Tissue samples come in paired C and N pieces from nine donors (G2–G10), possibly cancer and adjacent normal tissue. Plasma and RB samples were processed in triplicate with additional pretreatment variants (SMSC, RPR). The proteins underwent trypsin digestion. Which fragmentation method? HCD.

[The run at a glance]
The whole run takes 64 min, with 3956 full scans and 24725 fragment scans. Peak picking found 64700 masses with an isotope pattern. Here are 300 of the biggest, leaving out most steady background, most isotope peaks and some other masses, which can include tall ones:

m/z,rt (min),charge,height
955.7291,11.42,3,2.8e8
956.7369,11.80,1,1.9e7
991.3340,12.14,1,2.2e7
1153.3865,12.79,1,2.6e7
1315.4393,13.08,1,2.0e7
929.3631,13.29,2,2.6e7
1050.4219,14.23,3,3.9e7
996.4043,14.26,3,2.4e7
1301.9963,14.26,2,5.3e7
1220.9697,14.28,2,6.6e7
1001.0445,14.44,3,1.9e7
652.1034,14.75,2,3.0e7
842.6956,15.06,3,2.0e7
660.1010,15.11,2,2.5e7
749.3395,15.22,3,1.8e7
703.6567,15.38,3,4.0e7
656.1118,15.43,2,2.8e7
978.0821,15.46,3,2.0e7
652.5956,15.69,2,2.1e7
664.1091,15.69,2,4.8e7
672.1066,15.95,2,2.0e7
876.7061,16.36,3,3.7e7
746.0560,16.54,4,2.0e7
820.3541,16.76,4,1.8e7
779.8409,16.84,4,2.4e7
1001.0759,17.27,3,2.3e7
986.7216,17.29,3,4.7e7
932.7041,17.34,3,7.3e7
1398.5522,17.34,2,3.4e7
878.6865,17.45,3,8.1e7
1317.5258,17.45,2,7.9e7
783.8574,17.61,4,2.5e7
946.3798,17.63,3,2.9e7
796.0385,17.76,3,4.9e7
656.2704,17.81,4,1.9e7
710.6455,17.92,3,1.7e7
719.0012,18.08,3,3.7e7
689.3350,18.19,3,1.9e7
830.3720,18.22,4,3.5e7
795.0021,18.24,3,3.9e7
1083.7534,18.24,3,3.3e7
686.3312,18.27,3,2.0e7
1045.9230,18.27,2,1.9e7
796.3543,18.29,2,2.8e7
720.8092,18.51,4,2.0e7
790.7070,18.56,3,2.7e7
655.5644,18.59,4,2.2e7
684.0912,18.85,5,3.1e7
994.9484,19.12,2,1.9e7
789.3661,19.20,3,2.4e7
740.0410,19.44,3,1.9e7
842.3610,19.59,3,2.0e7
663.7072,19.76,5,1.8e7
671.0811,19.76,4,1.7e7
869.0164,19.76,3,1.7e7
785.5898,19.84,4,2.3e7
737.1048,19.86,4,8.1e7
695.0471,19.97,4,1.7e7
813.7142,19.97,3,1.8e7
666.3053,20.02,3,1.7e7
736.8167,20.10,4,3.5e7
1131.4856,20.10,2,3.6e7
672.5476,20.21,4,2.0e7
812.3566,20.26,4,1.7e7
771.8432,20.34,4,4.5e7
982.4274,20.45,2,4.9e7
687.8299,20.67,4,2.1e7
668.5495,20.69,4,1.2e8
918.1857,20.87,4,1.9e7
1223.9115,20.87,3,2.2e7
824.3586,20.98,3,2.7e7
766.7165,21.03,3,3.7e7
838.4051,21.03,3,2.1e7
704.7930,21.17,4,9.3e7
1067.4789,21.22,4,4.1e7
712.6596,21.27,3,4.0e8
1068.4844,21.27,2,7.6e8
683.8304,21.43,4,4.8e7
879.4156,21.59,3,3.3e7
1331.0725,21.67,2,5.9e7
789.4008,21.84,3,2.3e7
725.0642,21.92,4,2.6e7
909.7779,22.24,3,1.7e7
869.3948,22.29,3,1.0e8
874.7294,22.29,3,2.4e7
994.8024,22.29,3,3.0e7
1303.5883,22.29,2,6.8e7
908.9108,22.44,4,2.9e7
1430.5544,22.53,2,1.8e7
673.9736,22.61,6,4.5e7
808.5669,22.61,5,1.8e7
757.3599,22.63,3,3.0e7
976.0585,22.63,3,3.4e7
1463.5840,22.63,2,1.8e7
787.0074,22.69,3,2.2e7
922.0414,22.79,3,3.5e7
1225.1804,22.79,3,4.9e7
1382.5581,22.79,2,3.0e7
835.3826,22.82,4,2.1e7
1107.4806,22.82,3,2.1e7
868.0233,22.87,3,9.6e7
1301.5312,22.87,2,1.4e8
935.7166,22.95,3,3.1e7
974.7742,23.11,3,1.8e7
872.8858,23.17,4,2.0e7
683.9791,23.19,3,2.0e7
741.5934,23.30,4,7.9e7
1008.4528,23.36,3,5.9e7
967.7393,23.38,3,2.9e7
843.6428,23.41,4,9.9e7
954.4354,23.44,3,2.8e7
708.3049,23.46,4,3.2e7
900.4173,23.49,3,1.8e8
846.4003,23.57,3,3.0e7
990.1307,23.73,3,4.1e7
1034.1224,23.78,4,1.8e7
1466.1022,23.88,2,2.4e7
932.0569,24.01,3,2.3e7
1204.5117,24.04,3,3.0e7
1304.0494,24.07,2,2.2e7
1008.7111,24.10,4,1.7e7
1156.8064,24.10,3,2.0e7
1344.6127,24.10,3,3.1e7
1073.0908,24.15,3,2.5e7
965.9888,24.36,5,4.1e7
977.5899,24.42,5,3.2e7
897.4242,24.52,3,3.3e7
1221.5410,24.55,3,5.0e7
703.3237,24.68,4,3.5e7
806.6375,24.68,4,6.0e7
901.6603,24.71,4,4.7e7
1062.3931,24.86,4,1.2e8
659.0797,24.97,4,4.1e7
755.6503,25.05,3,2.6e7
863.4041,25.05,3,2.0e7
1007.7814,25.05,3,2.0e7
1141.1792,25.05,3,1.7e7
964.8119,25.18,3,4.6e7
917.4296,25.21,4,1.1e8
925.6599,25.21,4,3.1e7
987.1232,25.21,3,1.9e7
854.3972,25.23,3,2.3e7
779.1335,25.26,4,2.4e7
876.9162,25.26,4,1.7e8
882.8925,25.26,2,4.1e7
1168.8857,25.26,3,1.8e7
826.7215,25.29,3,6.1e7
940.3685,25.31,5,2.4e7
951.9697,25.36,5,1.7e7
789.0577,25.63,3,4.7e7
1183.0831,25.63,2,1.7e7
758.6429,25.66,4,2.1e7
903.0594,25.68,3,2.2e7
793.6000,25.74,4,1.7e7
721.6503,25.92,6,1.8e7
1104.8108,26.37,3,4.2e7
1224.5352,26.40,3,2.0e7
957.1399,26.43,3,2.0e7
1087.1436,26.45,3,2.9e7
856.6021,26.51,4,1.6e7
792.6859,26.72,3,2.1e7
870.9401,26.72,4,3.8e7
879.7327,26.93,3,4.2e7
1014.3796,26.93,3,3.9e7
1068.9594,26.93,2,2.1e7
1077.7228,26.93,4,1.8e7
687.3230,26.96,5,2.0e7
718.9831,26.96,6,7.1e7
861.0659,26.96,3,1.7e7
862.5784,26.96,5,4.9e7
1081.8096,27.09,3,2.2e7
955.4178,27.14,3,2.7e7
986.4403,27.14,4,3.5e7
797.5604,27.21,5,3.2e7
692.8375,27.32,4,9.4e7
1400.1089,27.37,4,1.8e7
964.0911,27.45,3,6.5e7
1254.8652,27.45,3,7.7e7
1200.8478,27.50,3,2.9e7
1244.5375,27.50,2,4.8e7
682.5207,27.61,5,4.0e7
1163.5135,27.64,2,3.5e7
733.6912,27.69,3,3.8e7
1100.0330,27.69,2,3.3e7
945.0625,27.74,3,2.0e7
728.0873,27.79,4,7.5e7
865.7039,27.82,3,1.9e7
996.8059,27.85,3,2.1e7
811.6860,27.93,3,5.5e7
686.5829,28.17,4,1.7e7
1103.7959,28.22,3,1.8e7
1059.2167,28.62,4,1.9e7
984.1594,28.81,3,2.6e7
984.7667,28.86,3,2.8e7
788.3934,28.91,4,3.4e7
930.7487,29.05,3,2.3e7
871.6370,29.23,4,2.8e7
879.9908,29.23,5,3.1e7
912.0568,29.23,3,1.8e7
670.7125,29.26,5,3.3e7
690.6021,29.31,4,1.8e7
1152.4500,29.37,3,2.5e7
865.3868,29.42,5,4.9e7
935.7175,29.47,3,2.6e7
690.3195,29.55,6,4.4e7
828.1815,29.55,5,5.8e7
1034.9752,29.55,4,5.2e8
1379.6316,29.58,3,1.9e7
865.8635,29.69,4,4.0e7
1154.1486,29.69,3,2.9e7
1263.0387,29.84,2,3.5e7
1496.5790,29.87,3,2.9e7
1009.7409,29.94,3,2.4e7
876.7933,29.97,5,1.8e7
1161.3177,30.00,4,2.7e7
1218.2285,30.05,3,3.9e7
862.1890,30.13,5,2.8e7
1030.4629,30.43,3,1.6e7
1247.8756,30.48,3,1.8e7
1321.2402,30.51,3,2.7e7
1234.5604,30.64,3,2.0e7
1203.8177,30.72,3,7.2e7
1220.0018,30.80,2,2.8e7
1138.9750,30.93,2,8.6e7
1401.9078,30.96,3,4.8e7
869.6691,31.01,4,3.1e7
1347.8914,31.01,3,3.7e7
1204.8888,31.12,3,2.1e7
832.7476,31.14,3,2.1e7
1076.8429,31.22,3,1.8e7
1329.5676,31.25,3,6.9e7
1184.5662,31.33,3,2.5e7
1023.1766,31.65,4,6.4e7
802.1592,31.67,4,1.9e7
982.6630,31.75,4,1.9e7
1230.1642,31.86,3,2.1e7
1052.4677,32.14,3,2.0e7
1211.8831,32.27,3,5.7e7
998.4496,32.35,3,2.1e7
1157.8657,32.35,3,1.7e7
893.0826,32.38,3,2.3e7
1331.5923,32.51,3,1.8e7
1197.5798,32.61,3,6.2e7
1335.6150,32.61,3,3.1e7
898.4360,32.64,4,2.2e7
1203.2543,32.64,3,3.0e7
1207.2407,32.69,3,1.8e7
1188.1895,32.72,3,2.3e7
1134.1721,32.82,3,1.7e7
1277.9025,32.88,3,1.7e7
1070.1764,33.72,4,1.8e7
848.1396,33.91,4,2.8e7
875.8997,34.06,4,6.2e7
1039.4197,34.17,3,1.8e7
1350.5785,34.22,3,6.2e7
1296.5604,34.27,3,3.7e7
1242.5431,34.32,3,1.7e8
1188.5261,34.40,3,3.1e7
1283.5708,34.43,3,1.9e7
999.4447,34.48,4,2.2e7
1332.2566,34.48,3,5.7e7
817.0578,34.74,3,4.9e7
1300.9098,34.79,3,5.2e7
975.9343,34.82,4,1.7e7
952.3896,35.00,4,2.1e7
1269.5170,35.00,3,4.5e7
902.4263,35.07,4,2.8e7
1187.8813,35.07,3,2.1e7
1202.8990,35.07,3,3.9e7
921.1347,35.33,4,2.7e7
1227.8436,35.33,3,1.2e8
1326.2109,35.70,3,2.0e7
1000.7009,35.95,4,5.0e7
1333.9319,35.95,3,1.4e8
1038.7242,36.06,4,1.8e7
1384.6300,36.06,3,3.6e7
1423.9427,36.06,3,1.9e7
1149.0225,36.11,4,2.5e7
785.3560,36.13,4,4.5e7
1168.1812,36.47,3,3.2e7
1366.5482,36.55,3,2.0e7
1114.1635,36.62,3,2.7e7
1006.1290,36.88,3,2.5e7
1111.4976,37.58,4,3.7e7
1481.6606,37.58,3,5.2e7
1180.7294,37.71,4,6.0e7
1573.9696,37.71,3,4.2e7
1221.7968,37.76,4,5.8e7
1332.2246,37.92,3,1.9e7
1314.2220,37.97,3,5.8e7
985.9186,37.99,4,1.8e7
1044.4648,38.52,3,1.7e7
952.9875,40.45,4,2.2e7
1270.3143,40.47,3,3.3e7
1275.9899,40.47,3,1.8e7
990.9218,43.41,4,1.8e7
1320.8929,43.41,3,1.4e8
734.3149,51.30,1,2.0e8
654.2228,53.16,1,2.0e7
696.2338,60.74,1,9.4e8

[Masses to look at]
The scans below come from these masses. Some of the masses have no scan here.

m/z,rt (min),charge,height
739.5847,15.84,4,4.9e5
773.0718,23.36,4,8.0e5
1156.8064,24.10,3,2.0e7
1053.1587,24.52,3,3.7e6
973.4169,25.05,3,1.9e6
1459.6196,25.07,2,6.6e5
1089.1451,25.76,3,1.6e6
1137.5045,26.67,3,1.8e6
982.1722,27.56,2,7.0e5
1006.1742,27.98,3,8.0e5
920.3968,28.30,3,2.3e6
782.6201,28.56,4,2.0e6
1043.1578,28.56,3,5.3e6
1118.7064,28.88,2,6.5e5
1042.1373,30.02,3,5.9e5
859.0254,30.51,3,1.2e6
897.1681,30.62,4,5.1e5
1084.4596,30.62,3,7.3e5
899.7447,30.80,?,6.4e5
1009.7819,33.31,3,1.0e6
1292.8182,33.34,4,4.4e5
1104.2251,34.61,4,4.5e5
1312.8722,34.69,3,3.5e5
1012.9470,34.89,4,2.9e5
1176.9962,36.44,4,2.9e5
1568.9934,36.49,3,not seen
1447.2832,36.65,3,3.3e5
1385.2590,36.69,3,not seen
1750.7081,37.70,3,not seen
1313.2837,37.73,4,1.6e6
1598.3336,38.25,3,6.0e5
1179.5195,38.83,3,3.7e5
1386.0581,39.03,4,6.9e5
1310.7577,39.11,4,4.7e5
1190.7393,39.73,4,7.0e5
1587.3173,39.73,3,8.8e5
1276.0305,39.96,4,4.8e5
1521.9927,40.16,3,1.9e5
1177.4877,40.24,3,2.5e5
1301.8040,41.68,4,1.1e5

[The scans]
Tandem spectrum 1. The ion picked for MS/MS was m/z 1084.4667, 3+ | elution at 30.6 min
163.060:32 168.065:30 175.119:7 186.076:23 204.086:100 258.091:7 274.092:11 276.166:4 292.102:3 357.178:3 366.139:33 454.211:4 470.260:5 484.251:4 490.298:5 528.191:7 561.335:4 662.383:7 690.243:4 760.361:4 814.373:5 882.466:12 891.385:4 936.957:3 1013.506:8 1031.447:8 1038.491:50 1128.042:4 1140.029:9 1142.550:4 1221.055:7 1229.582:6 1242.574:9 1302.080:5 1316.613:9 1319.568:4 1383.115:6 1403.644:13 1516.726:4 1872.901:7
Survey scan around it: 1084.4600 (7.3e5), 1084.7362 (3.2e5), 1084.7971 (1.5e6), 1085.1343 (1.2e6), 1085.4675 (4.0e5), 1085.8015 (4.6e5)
Candidates, best first:
1) LENLSSSEMGYTATLTR, glycosylated (about 1378 Da of glycan, composition uncertain) 90%
Fragment assignments: 168.07 [HexNAc-2H2O oxonium]; 175.12 [y1]; 186.08 [HexNAc-H2O oxonium]; 204.09 [HexNAc oxonium]; 276.17 [y2]; 357.18 [b3]; 366.14 [HexHexNAc oxonium]; 470.26 [b4]; 490.30 [y4]; 528.19 [Hex2HexNAc oxonium]; 561.34 [y5]; 662.38 [y6]; 760.36 [Y2³⁺]; 814.37 [Y3³⁺]; 882.47 [y8]; 936.96 [Y0²⁺]; 1013.51 [y9]; 1038.49 [Y1²⁺]; 1140.03 [Y2²⁺]; 1142.55 [y10]; 1221.06 [Y3²⁺]; 1229.58 [y11]; 1302.08 [Y4²⁺]; 1316.61 [y12]; 1383.12 [Y5²⁺]; 1403.64 [y13]; 1516.73 [y14]; 1872.90 [Y0]

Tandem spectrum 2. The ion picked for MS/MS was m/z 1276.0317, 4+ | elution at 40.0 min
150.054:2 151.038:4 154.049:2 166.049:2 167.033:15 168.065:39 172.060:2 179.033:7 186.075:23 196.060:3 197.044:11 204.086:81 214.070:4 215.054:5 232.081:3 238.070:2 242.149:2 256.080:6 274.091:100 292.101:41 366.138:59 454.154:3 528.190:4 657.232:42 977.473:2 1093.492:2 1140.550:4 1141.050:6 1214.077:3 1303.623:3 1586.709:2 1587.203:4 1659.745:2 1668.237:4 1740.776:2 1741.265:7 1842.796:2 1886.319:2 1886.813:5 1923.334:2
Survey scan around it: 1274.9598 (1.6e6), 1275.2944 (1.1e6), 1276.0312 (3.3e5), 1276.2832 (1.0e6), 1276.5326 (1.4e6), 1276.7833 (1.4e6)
Candidates, best first: not identified

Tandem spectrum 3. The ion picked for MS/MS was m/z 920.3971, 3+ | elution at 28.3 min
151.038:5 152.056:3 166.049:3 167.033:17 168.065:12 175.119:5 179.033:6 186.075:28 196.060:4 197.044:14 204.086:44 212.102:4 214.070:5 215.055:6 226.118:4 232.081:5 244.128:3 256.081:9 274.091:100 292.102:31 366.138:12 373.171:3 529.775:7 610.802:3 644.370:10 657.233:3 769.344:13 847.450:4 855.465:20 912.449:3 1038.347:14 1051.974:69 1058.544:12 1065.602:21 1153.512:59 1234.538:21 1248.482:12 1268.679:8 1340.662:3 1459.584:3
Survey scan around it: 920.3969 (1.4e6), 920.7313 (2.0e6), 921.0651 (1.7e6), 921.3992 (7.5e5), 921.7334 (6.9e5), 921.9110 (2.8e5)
Candidates, best first:
1) DKEC[+57.0215]TEC[+57.0215]DPLPNPSLTAR with O-linked sugar of composition HexNAc1Hex1NeuAc1 (+656.228 Da) (unlocalised) 90%
Fragment assignments: 168.07 [HexNAc-2H2O oxonium]; 175.12 [y1]; 186.08 [HexNAc-H2O oxonium]; 204.09 [HexNAc oxonium]; 212.10 [int. PN]; 226.12 [b2-H2O]; 244.13 [b2]; 274.09 [NeuAc-H2O oxonium]; 292.10 [NeuAc oxonium]; 366.14 [HexHexNAc oxonium]; 373.17 [b3]; 644.37 [y6]; 657.23 [HexHexNAcNeuAc oxonium]; 769.34 [Y1³⁺]; 855.47 [y8]; 1038.35 [b8]; 1051.97 [Y0²⁺]; 1065.60 [y10]; 1153.51 [Y1²⁺]; 1248.48 [b10]; 1340.66 [y12]; 1459.58 [b12]

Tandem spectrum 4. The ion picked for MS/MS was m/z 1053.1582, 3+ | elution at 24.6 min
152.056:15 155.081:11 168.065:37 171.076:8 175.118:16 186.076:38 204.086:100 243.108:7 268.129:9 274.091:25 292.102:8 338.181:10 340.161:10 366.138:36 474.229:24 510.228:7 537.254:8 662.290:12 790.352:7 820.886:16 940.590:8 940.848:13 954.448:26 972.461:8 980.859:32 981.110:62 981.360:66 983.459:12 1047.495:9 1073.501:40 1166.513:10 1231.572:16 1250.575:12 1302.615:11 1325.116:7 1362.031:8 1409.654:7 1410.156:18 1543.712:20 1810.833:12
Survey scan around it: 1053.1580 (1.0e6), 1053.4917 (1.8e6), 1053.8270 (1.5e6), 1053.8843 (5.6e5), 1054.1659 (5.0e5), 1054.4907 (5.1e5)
Candidates, best first:
1) GGAGPP[+15.9949]GP[+15.9949]EGGKGAAGPP[+15.9949]GPP[+15.9949]GAAGTP[+15.9949]GLQGMP[+15.9949]GER 40%
Fragment assignments: 175.12 [y1]; 243.11 [b4]; 268.13 [int. GPP[+15.9949]]; 340.16 [b5]; 474.23 [y4]; 510.23 [b7]; 537.25 [y10²⁺]; 662.29 [y6]; 790.35 [y7]; 820.89 [y17²⁺]; 954.45 [y20²⁺]; 983.46 [b25-H2O²⁺]; 1073.50 [y10]; 1231.57 [y12]; 1250.58 [b16]; 1302.62 [y13]; 1409.65 [y31²⁺]; 1410.16 [y31²⁺ M+1]; 1543.71 [y16]; 1810.83 [y19]

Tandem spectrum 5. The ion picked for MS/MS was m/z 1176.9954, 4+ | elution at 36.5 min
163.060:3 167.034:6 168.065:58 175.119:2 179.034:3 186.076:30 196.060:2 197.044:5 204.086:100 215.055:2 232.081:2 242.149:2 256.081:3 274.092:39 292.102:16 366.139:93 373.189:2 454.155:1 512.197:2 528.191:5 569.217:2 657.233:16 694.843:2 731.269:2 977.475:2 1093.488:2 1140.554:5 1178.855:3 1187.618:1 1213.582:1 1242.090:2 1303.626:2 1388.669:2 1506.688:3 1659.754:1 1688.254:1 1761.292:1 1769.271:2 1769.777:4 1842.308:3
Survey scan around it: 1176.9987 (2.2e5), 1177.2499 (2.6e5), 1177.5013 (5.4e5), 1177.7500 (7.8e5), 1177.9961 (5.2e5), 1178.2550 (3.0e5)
Candidates, best first:
1) IQMLSFAGEPLPQN[+2627.9465]SSMAR 90%
Fragment assignments: 168.07 [HexNAc-2H2O oxonium]; 175.12 [y1]; 186.08 [HexNAc-H2O oxonium]; 204.09 [HexNAc oxonium]; 242.15 [b2]; 274.09 [NeuAc-H2O oxonium]; 292.10 [NeuAc oxonium]; 366.14 [HexHexNAc oxonium]; 373.19 [b3]; 512.20 [HexHexNAcFuc oxonium]; 528.19 [Hex2HexNAc oxonium]; 657.23 [HexHexNAcNeuAc oxonium]; 977.48 [b9]; 1140.55 [Y1²⁺]; 1187.62 [b11]; 1213.58 [Y1+Fuc²⁺]; 1242.09 [Y2²⁺]

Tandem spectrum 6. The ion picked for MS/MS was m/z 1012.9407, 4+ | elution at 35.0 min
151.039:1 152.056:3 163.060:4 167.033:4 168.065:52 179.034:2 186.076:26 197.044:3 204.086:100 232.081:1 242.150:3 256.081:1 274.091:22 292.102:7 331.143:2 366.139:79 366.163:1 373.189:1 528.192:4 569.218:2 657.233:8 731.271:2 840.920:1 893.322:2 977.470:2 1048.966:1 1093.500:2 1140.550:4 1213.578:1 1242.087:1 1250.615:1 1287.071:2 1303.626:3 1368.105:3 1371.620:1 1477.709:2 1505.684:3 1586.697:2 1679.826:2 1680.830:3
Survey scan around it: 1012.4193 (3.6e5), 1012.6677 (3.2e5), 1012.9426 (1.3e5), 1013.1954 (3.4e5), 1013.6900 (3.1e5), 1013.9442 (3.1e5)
Candidates, best first: none found

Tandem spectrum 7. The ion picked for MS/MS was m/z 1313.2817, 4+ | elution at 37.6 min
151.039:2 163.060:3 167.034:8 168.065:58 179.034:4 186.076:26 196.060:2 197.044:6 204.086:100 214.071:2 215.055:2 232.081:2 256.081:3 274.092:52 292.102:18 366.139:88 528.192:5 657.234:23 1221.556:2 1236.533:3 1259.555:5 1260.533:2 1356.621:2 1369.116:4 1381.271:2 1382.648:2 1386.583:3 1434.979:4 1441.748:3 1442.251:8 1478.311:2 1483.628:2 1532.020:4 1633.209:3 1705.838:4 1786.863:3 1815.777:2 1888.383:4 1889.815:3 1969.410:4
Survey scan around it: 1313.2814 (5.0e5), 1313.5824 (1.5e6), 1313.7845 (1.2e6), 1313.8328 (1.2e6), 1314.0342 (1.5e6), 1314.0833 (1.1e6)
Candidates, best first: no reliable match

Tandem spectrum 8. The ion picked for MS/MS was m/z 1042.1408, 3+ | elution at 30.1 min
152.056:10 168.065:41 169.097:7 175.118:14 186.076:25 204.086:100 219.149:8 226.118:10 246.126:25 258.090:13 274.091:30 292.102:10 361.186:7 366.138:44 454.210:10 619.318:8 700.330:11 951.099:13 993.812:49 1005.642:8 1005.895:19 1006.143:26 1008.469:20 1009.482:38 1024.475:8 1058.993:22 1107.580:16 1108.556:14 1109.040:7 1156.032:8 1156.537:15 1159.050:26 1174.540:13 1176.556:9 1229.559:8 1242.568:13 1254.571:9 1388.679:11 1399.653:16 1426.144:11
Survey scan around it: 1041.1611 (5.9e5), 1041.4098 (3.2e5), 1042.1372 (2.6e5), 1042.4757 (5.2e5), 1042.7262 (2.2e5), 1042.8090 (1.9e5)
Candidates, best first:
1) C[+57.0215]LPAAEGDPQGQGLHDGSFGPASGTLGQEDR 60%
Fragment assignments: 175.12 [y1]; 246.13 [a2]; 700.33 [y6-NH3]; 951.10 [y29³⁺]; 1156.03 [y23²⁺]; 1156.54 [y23²⁺ M+1]; 1426.14 [y29²⁺]

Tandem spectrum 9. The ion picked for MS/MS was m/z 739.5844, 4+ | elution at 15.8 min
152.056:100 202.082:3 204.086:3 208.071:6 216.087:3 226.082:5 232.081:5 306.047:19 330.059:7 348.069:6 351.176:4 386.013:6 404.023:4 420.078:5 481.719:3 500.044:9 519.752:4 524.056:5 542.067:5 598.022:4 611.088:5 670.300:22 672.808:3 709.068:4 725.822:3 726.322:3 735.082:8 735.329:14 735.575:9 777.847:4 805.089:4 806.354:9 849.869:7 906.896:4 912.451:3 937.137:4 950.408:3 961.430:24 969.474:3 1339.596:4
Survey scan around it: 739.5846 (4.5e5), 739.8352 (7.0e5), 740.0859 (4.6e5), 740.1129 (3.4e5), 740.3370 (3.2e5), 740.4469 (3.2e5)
Candidates, best first:
1) VPRPGSGSSSGSSNSGSQPGSHPGSQSGSGER 90%
Fragment assignments: 202.08 [int. GSG]; 519.75 [b12-H2O²⁺]; 670.30 [y14²⁺]; 672.81 [b15²⁺]; 725.82 [y15-NH3²⁺]; 726.32 [y15-NH3²⁺ M+1]; 735.08 [prec-H2O⁴⁺]; 735.33 [prec-NH3⁴⁺]; 735.58 [prec-NH3⁴⁺ M+1]; 777.85 [y16²⁺]; 806.35 [y17²⁺]; 849.87 [y18²⁺]; 906.90 [y19²⁺]; 912.45 [b10]; 950.41 [y20²⁺]; 961.43 [y10]; 969.47 [b11]; 1339.60 [y14]

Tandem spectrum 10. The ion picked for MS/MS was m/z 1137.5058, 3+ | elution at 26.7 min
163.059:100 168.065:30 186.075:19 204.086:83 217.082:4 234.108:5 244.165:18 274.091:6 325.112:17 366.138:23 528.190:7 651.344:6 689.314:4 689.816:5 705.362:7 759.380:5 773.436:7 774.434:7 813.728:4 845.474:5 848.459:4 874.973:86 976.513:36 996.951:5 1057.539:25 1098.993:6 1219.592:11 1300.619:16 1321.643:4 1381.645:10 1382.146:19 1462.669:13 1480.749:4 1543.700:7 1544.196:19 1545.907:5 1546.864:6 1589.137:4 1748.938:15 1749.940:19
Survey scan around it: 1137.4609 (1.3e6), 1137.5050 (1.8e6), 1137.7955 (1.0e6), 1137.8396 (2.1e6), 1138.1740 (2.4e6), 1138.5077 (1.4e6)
Candidates, best first:
1) KNLTLMATTSQLPK with an N-glycan of about 1865 Da, composition not settled 90%
Fragment assignments: 168.07 [HexNAc-2H2O oxonium]; 186.08 [HexNAc-H2O oxonium]; 204.09 [HexNAc oxonium]; 244.17 [y2]; 366.14 [HexHexNAc oxonium]; 528.19 [Hex2HexNAc oxonium]; 651.34 [Y2³⁺]; 705.36 [Y3³⁺]; 759.38 [Y4³⁺]; 773.44 [Y0²⁺]; 774.43 [y7]; 845.47 [y8]; 874.97 [Y1²⁺]; 976.51 [y9]; 1057.54 [Y3²⁺]; 1219.59 [Y5²⁺]; 1748.94 [Y1]; 1749.94 [Y1 M+1]

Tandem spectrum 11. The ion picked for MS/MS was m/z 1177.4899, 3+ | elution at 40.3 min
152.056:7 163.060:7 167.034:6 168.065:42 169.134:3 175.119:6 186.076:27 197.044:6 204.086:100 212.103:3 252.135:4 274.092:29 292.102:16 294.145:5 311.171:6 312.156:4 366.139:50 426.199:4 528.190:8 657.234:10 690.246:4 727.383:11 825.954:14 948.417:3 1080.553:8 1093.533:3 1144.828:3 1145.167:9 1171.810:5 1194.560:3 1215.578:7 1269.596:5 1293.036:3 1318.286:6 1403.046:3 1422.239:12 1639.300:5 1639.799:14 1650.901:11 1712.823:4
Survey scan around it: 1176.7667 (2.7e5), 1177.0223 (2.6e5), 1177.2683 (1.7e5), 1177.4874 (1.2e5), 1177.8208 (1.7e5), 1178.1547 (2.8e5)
Candidates, best first:
1) NPVDYMDLPFSSS[+79.9663]PS[+79.9663]RSATAS[+79.9663]PQQPQAQQR 5%
2) NPVDYMDLPFSSS[+79.9663]PSRS[+79.9663]ATAS[+79.9663]PQQPQAQQR 5%
3) NPVDYMDLPFSS[+79.9663]S[+79.9663]PSRSATAS[+79.9663]PQQPQAQQR 5%
4) NPVDYMDLPFS[+79.9663]SS[+79.9663]PSRSATAS[+79.9663]PQQPQAQQR 5%
Fragment assignments for the first candidate: 175.12 [y1]; 212.10 [b2]; 294.15 [b3-NH3]; 311.17 [b3]; 426.20 [b4]; 727.38 [y6]; 948.42 [b8]; 1080.55 [y9]; 1144.83 [prec-H3PO4³⁺]; 1145.17 [prec-H3PO4³⁺ M+1]; 1171.81 [prec-NH3³⁺]

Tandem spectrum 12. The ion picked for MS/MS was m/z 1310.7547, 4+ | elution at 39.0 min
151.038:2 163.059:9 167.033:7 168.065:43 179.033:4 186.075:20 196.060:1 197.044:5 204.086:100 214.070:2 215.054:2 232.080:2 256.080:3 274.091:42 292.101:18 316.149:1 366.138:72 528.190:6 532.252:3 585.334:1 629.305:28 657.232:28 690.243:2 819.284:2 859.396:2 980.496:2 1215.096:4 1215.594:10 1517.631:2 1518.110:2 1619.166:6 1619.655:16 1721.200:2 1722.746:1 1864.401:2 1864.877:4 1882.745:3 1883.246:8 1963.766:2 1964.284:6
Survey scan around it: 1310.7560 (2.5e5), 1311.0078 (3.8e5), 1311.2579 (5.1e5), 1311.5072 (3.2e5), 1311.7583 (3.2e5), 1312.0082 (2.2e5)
Candidates, best first: none found

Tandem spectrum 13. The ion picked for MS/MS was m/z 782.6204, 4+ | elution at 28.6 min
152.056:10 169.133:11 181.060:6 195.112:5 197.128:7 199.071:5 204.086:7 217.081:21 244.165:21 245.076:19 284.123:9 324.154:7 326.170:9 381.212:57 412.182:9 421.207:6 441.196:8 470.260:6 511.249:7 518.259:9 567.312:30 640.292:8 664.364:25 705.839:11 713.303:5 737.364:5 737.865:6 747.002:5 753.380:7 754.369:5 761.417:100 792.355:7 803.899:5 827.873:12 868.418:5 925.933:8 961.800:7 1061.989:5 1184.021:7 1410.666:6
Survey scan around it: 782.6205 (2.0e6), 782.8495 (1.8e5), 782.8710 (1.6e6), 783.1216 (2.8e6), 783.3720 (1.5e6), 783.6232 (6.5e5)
Candidates, best first:
1) DEPGEQVELKEEAEAPVEDGSQPPPPEPK 90%
Fragment assignments: 169.13 [int. PV-CO]; 195.11 [int. PP]; 197.13 [int. PV]; 217.08 [a2]; 244.17 [y2]; 245.08 [b2]; 284.12 [int. EPG]; 324.15 [int. PPE]; 326.17 [int. PVE]; 381.21 [y7²⁺]; 412.18 [int. PGEQ]; 421.21 [int. PPPE]; 441.20 [int. PVED]; 470.26 [y4]; 511.25 [int. PGEQV]; 518.26 [int. PPPPE]; 567.31 [y5]; 640.29 [int. PGEQVE]; 664.36 [y6]; 737.36 [y14²⁺]; 737.87 [y14²⁺ M+1]; 761.42 [y7]; 792.36 [b14²⁺]; 827.87 [b15²⁺]; 925.93 [b17²⁺]; 961.80 [y27³⁺]; 1184.02 [b22²⁺]

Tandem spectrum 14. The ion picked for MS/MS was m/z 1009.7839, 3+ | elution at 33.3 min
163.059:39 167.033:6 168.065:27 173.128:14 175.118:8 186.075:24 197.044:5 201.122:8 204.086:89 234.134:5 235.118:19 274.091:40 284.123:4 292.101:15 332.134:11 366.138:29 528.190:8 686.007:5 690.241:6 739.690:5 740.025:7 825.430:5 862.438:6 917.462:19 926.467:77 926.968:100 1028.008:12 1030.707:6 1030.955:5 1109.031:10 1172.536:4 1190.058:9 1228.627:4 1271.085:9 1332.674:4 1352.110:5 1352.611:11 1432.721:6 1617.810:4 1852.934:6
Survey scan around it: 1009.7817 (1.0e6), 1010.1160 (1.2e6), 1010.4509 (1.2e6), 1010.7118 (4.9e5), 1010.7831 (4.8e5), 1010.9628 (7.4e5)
Candidates, best first: unassigned

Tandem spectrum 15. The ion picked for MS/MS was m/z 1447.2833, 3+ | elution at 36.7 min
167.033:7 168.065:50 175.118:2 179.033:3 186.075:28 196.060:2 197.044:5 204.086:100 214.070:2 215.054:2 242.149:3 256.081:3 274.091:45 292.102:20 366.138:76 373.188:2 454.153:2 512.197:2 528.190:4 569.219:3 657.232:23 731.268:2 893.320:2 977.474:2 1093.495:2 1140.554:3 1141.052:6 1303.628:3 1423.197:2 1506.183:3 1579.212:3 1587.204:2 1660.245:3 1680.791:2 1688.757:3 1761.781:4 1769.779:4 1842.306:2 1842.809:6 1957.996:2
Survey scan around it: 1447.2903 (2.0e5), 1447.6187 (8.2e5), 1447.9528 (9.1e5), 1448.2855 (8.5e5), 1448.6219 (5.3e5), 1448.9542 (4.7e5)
Candidates, best first: unidentified

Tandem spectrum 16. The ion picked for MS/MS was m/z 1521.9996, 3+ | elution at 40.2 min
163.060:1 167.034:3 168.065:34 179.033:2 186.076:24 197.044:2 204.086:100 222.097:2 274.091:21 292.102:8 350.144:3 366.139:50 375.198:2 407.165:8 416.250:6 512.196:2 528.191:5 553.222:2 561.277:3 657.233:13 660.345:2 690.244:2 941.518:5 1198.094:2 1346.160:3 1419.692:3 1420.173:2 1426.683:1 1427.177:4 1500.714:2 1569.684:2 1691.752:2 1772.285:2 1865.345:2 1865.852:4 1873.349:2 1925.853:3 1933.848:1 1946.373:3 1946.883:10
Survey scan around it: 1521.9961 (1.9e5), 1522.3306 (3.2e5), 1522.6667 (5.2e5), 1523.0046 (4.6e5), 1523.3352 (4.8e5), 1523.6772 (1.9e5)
Candidates, best first: no peptide assigned

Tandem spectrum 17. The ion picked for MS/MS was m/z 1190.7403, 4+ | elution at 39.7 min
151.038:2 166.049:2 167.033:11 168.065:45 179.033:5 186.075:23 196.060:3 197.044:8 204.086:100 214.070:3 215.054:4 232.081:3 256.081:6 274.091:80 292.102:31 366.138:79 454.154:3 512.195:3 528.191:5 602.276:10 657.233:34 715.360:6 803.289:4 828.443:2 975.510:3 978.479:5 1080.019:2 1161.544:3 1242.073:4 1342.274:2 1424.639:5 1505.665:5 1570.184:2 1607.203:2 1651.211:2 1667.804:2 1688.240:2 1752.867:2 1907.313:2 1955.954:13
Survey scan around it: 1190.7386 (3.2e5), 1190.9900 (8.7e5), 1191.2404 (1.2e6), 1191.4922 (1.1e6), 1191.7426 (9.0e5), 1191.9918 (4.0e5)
Candidates, best first:
1) YTGN[+3007.0580]ASALFILPDQDK 90%
Fragment assignments: 168.07 [HexNAc-2H2O oxonium]; 186.08 [HexNAc-H2O oxonium]; 204.09 [HexNAc oxonium]; 274.09 [NeuAc-H2O oxonium]; 292.10 [NeuAc oxonium]; 366.14 [HexHexNAc oxonium]; 512.20 [HexHexNAcFuc oxonium]; 528.19 [Hex2HexNAc oxonium]; 602.28 [y5]; 657.23 [HexHexNAcNeuAc oxonium]; 715.36 [y6]; 828.44 [y7]; 975.51 [y8]; 978.48 [Y1²⁺]; 1080.02 [Y2²⁺]; 1242.07 [Y4²⁺]; 1752.87 [Y0]; 1955.95 [Y1]

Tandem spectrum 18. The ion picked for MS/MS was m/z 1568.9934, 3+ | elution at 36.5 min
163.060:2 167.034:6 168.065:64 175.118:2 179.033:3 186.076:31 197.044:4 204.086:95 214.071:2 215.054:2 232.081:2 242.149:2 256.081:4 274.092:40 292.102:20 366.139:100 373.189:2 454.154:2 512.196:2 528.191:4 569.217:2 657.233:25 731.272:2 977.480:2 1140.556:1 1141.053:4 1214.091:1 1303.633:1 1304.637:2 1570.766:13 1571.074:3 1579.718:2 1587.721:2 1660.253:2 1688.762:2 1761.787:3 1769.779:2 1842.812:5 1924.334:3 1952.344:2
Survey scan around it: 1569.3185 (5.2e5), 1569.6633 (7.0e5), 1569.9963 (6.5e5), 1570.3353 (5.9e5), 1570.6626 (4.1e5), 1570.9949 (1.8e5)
Candidates, best first: no confident match

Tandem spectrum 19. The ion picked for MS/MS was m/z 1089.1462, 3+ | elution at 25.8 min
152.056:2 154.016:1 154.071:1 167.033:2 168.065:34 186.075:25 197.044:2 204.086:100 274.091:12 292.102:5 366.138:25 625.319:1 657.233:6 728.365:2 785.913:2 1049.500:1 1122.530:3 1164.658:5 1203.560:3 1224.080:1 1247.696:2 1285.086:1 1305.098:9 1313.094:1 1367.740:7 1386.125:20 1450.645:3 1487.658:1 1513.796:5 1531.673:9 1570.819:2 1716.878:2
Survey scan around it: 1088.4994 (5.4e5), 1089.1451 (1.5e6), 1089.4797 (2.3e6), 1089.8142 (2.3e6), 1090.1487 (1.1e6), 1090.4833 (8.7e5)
Candidates, best first: unknown

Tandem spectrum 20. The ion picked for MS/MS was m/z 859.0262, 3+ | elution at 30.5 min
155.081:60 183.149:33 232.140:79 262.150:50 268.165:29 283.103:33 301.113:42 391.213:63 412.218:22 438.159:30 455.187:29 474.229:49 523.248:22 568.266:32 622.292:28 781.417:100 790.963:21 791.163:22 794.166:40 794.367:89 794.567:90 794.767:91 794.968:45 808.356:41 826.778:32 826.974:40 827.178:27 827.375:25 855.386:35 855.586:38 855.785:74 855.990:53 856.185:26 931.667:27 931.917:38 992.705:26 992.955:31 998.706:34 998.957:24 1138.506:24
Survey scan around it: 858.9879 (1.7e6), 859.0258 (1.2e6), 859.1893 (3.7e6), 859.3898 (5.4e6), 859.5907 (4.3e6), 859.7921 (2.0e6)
Candidates, best first: not identified

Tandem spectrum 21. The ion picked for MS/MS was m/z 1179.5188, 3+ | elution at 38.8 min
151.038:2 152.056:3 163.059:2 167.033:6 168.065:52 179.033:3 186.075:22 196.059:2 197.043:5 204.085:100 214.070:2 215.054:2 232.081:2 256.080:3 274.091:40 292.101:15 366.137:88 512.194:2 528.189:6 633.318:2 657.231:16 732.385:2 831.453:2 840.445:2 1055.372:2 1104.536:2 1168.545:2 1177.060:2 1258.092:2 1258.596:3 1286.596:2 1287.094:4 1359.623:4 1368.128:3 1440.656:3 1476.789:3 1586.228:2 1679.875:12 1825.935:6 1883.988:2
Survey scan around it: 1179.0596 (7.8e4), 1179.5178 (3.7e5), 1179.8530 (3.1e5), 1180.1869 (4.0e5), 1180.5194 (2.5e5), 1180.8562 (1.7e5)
Candidates, best first:
1) VAN[+2059.7349]LTFVVNSLDGK 90%
Fragment assignments: 168.07 [HexNAc-2H2O oxonium]; 186.08 [HexNAc-H2O oxonium]; 204.09 [HexNAc oxonium]; 274.09 [NeuAc-H2O oxonium]; 292.10 [NeuAc oxonium]; 366.14 [HexHexNAc oxonium]; 512.19 [HexHexNAcFuc oxonium]; 528.19 [Hex2HexNAc oxonium]; 633.32 [y6]; 657.23 [HexHexNAcNeuAc oxonium]; 732.39 [y7]; 831.45 [y8]; 840.45 [Y1²⁺]; 1476.79 [Y0]; 1679.88 [Y1]; 1825.94 [Y1+Fuc]

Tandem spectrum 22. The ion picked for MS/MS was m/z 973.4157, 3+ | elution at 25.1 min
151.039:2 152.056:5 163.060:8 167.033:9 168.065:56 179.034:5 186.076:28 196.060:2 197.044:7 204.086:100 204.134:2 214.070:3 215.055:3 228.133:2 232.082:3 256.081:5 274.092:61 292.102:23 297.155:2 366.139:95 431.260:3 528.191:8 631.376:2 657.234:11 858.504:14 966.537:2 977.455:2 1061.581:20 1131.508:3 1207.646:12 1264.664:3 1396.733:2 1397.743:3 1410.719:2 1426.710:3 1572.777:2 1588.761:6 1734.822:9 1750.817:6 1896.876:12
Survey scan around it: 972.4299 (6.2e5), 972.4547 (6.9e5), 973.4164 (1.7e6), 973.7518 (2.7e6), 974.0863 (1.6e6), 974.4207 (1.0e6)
Candidates, best first:
1) N[+2059.7349]LSIQVGK 90%
Fragment assignments: 168.07 [HexNAc-2H2O oxonium]; 186.08 [HexNAc-H2O oxonium]; 204.09 [HexNAc oxonium]; 204.13 [y2]; 228.13 [b2]; 274.09 [NeuAc-H2O oxonium]; 292.10 [NeuAc oxonium]; 297.16 [b3-H2O]; 366.14 [HexHexNAc oxonium]; 431.26 [y4]; 528.19 [Hex2HexNAc oxonium]; 631.38 [y6]; 657.23 [HexHexNAcNeuAc oxonium]; 858.50 [Y0]; 1061.58 [Y1]; 1207.65 [Y1+Fuc]; 1264.66 [Y2]; 1410.72 [Y2+Fuc]; 1426.71 [Y3]; 1588.76 [Y4]; 1750.82 [Y5]

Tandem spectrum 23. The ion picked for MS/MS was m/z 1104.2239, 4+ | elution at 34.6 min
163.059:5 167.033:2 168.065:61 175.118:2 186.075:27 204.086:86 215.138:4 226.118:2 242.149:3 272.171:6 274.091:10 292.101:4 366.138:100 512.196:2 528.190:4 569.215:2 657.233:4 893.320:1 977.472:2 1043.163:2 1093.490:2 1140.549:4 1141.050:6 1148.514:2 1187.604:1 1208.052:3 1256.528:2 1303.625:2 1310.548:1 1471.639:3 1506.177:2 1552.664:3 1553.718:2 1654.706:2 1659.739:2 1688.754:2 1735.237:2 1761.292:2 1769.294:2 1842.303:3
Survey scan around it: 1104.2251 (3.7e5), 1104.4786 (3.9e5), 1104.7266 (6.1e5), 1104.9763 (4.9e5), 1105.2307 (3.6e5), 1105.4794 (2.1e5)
Candidates, best first: no confident match

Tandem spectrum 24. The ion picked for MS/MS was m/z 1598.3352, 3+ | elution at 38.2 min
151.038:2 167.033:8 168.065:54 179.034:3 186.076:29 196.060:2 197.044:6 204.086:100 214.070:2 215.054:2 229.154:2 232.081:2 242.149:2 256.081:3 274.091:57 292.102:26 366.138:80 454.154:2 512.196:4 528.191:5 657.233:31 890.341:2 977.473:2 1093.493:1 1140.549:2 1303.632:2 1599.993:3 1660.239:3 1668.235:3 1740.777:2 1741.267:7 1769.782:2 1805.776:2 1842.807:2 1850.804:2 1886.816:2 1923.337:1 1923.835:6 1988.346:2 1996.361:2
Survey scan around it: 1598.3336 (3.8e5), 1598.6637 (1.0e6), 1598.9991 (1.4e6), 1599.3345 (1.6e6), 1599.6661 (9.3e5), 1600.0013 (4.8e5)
Candidates, best first: no peptide assigned

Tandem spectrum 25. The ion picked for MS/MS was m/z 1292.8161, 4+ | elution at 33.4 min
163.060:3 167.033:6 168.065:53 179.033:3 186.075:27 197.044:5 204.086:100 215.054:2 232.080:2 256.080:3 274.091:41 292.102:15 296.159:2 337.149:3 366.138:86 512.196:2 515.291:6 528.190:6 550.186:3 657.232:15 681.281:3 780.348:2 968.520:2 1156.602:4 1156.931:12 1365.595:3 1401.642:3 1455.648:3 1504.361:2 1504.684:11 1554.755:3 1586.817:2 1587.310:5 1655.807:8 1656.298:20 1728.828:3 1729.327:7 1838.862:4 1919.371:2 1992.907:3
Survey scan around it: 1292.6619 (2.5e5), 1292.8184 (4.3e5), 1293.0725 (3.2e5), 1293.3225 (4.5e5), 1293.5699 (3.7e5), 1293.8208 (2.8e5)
Candidates, best first: no confident match

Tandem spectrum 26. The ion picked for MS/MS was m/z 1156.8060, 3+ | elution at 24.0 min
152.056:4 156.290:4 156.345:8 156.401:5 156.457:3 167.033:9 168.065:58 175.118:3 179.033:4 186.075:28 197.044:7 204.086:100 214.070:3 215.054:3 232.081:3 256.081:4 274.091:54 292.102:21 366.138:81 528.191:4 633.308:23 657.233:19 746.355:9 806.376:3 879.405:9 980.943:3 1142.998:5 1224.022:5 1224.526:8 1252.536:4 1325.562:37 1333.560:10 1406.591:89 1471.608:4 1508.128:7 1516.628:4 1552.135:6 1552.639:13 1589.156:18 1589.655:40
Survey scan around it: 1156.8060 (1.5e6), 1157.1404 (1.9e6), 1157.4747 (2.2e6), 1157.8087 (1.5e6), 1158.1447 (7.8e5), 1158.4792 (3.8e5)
Candidates, best first: unassigned

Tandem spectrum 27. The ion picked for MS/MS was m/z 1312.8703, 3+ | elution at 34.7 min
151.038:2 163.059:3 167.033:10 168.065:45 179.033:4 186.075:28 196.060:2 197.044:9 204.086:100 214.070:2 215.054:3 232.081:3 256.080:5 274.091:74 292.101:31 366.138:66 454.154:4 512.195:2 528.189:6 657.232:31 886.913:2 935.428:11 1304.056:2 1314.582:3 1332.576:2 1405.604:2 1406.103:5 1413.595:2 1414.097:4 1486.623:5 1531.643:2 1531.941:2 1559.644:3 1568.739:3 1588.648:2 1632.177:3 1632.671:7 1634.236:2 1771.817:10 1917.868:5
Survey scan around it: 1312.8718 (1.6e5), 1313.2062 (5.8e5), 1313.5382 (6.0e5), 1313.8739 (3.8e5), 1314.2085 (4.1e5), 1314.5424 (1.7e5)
Candidates, best first: none found

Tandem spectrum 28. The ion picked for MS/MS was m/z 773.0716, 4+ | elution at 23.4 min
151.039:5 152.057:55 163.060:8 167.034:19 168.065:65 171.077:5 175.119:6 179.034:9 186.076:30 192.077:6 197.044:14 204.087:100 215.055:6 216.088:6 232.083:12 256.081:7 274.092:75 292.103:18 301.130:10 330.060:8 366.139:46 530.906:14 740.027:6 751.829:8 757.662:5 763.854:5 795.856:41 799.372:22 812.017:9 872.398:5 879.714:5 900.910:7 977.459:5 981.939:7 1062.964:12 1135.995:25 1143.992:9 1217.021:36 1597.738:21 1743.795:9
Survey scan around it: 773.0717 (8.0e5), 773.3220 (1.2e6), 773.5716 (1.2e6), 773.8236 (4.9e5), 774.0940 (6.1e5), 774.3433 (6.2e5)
Candidates, best first:
1) YHGFLN[+1694.6027]TSYHR 90%
Fragment assignments: 168.07 [HexNAc-2H2O oxonium]; 175.12 [y1]; 186.08 [HexNAc-H2O oxonium]; 204.09 [HexNAc oxonium]; 274.09 [NeuAc-H2O oxonium]; 292.10 [NeuAc oxonium]; 301.13 [b2]; 366.14 [HexHexNAc oxonium]; 799.37 [Y1²⁺]; 872.40 [Y1+Fuc²⁺]; 900.91 [Y2²⁺]; 981.94 [Y3²⁺]; 1062.96 [Y4²⁺]; 1143.99 [Y5²⁺]; 1597.74 [Y1]; 1743.80 [Y1+Fuc]

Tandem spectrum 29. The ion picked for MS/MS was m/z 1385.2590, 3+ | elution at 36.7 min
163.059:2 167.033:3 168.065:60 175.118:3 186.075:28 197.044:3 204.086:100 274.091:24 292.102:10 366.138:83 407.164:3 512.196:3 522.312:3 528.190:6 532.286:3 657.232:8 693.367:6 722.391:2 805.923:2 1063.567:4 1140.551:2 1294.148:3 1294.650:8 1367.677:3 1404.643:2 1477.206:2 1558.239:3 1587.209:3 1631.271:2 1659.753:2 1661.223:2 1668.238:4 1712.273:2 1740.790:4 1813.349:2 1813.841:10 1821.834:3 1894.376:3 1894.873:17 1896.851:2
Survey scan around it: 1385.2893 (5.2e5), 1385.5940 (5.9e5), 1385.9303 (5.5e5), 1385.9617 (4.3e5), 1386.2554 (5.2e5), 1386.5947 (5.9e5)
Candidates, best first: unassigned

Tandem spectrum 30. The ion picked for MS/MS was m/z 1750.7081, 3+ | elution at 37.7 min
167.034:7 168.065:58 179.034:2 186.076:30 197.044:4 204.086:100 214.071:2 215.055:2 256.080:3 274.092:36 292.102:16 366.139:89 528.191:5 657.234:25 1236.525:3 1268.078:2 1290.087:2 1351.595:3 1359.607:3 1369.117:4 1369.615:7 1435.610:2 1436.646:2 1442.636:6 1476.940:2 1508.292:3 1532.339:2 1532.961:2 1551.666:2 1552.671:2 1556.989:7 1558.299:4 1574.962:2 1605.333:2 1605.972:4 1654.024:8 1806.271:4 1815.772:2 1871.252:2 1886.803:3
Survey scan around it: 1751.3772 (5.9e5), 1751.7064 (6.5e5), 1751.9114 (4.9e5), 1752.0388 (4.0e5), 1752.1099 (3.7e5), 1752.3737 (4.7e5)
Candidates, best first: no reliable match

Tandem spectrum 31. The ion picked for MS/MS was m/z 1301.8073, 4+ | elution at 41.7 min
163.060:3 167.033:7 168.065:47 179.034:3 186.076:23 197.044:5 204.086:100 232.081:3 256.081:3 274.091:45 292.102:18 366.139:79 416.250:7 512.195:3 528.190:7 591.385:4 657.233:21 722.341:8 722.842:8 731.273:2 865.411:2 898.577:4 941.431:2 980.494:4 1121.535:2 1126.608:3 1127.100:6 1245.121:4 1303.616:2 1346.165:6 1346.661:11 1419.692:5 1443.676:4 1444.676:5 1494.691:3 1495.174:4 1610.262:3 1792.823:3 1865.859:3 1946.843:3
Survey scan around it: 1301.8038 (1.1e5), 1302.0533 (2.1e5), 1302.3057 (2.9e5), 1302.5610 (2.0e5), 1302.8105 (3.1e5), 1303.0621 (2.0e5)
Candidates, best first: unknown

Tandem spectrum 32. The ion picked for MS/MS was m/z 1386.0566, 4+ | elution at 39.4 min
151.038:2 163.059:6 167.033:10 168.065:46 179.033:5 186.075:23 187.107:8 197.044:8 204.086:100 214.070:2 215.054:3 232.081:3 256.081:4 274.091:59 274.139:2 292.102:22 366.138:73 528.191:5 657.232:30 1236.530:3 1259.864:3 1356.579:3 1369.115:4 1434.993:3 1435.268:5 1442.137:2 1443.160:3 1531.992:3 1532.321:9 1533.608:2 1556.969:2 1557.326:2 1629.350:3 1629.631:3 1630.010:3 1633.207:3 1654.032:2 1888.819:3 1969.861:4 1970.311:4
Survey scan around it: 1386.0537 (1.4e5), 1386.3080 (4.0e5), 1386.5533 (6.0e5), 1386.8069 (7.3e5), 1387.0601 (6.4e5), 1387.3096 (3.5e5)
Candidates, best first: no confident match

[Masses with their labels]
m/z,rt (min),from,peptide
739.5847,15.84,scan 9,VPRPGSGSSSGSSNSGSQPGSHPGSQSGSGER
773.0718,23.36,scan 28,YHGFLN[+1694.6027]TSYHR
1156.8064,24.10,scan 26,unknown
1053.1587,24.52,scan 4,GGAGPP[+15.9949]GP[+15.9949]EGGKGAAGPP[+15.9949]GPP[+15.9949]GAAGTP[+15.9949]GLQGMP[+15.9949]GER (only a guess)
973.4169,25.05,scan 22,N[+2059.7349]LSIQVGK
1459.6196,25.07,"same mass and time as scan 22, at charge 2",N[+2059.7349]LSIQVGK
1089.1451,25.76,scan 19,unknown
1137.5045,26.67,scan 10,KNLTLMATTSQLPK carrying about 1865 Da of N-glycan of unsettled composition
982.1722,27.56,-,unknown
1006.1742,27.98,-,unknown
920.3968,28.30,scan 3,"DKEC[+57.0215]TEC[+57.0215]DPLPNPSLTAR and O-linked sugar of composition HexNAc1Hex1NeuAc1 (+656.228 Da), position not fixed by the fragments"
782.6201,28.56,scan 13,DEPGEQVELKEEAEAPVEDGSQPPPPEPK
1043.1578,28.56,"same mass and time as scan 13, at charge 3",DEPGEQVELKEEAEAPVEDGSQPPPPEPK
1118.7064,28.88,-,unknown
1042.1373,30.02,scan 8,C[+57.0215]LPAAEGDPQGQGLHDGSFGPASGTLGQEDR (uncertain)
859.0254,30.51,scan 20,unknown
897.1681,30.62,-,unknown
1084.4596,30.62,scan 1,LENLSSSEMGYTATLTR plus an N-glycan near 1378 Da; its composition is open
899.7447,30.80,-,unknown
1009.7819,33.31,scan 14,unknown
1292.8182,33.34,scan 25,unknown
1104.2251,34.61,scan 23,unknown
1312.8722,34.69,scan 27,unknown
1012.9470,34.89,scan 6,unknown
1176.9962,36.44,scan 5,IQMLSFAGEPLPQN[+2627.9465]SSMAR
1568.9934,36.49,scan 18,unknown
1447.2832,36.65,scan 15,unknown
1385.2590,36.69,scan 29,unknown
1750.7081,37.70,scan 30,unknown
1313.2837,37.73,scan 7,unknown
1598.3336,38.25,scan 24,unknown
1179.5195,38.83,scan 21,VAN[+2059.7349]LTFVVNSLDGK
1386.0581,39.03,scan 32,unknown
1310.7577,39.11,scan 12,unknown
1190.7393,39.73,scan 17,YTGN[+3007.0580]ASALFILPDQDK
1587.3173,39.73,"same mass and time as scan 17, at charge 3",YTGN[+3007.0580]ASALFILPDQDK
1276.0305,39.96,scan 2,unknown
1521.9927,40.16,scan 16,unknown
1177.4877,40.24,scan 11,NPVDYMDLPFSSS[+79.9663]PS[+79.9663]RSATAS[+79.9663]PQQPQAQQR (only a guess)
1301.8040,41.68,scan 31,unknown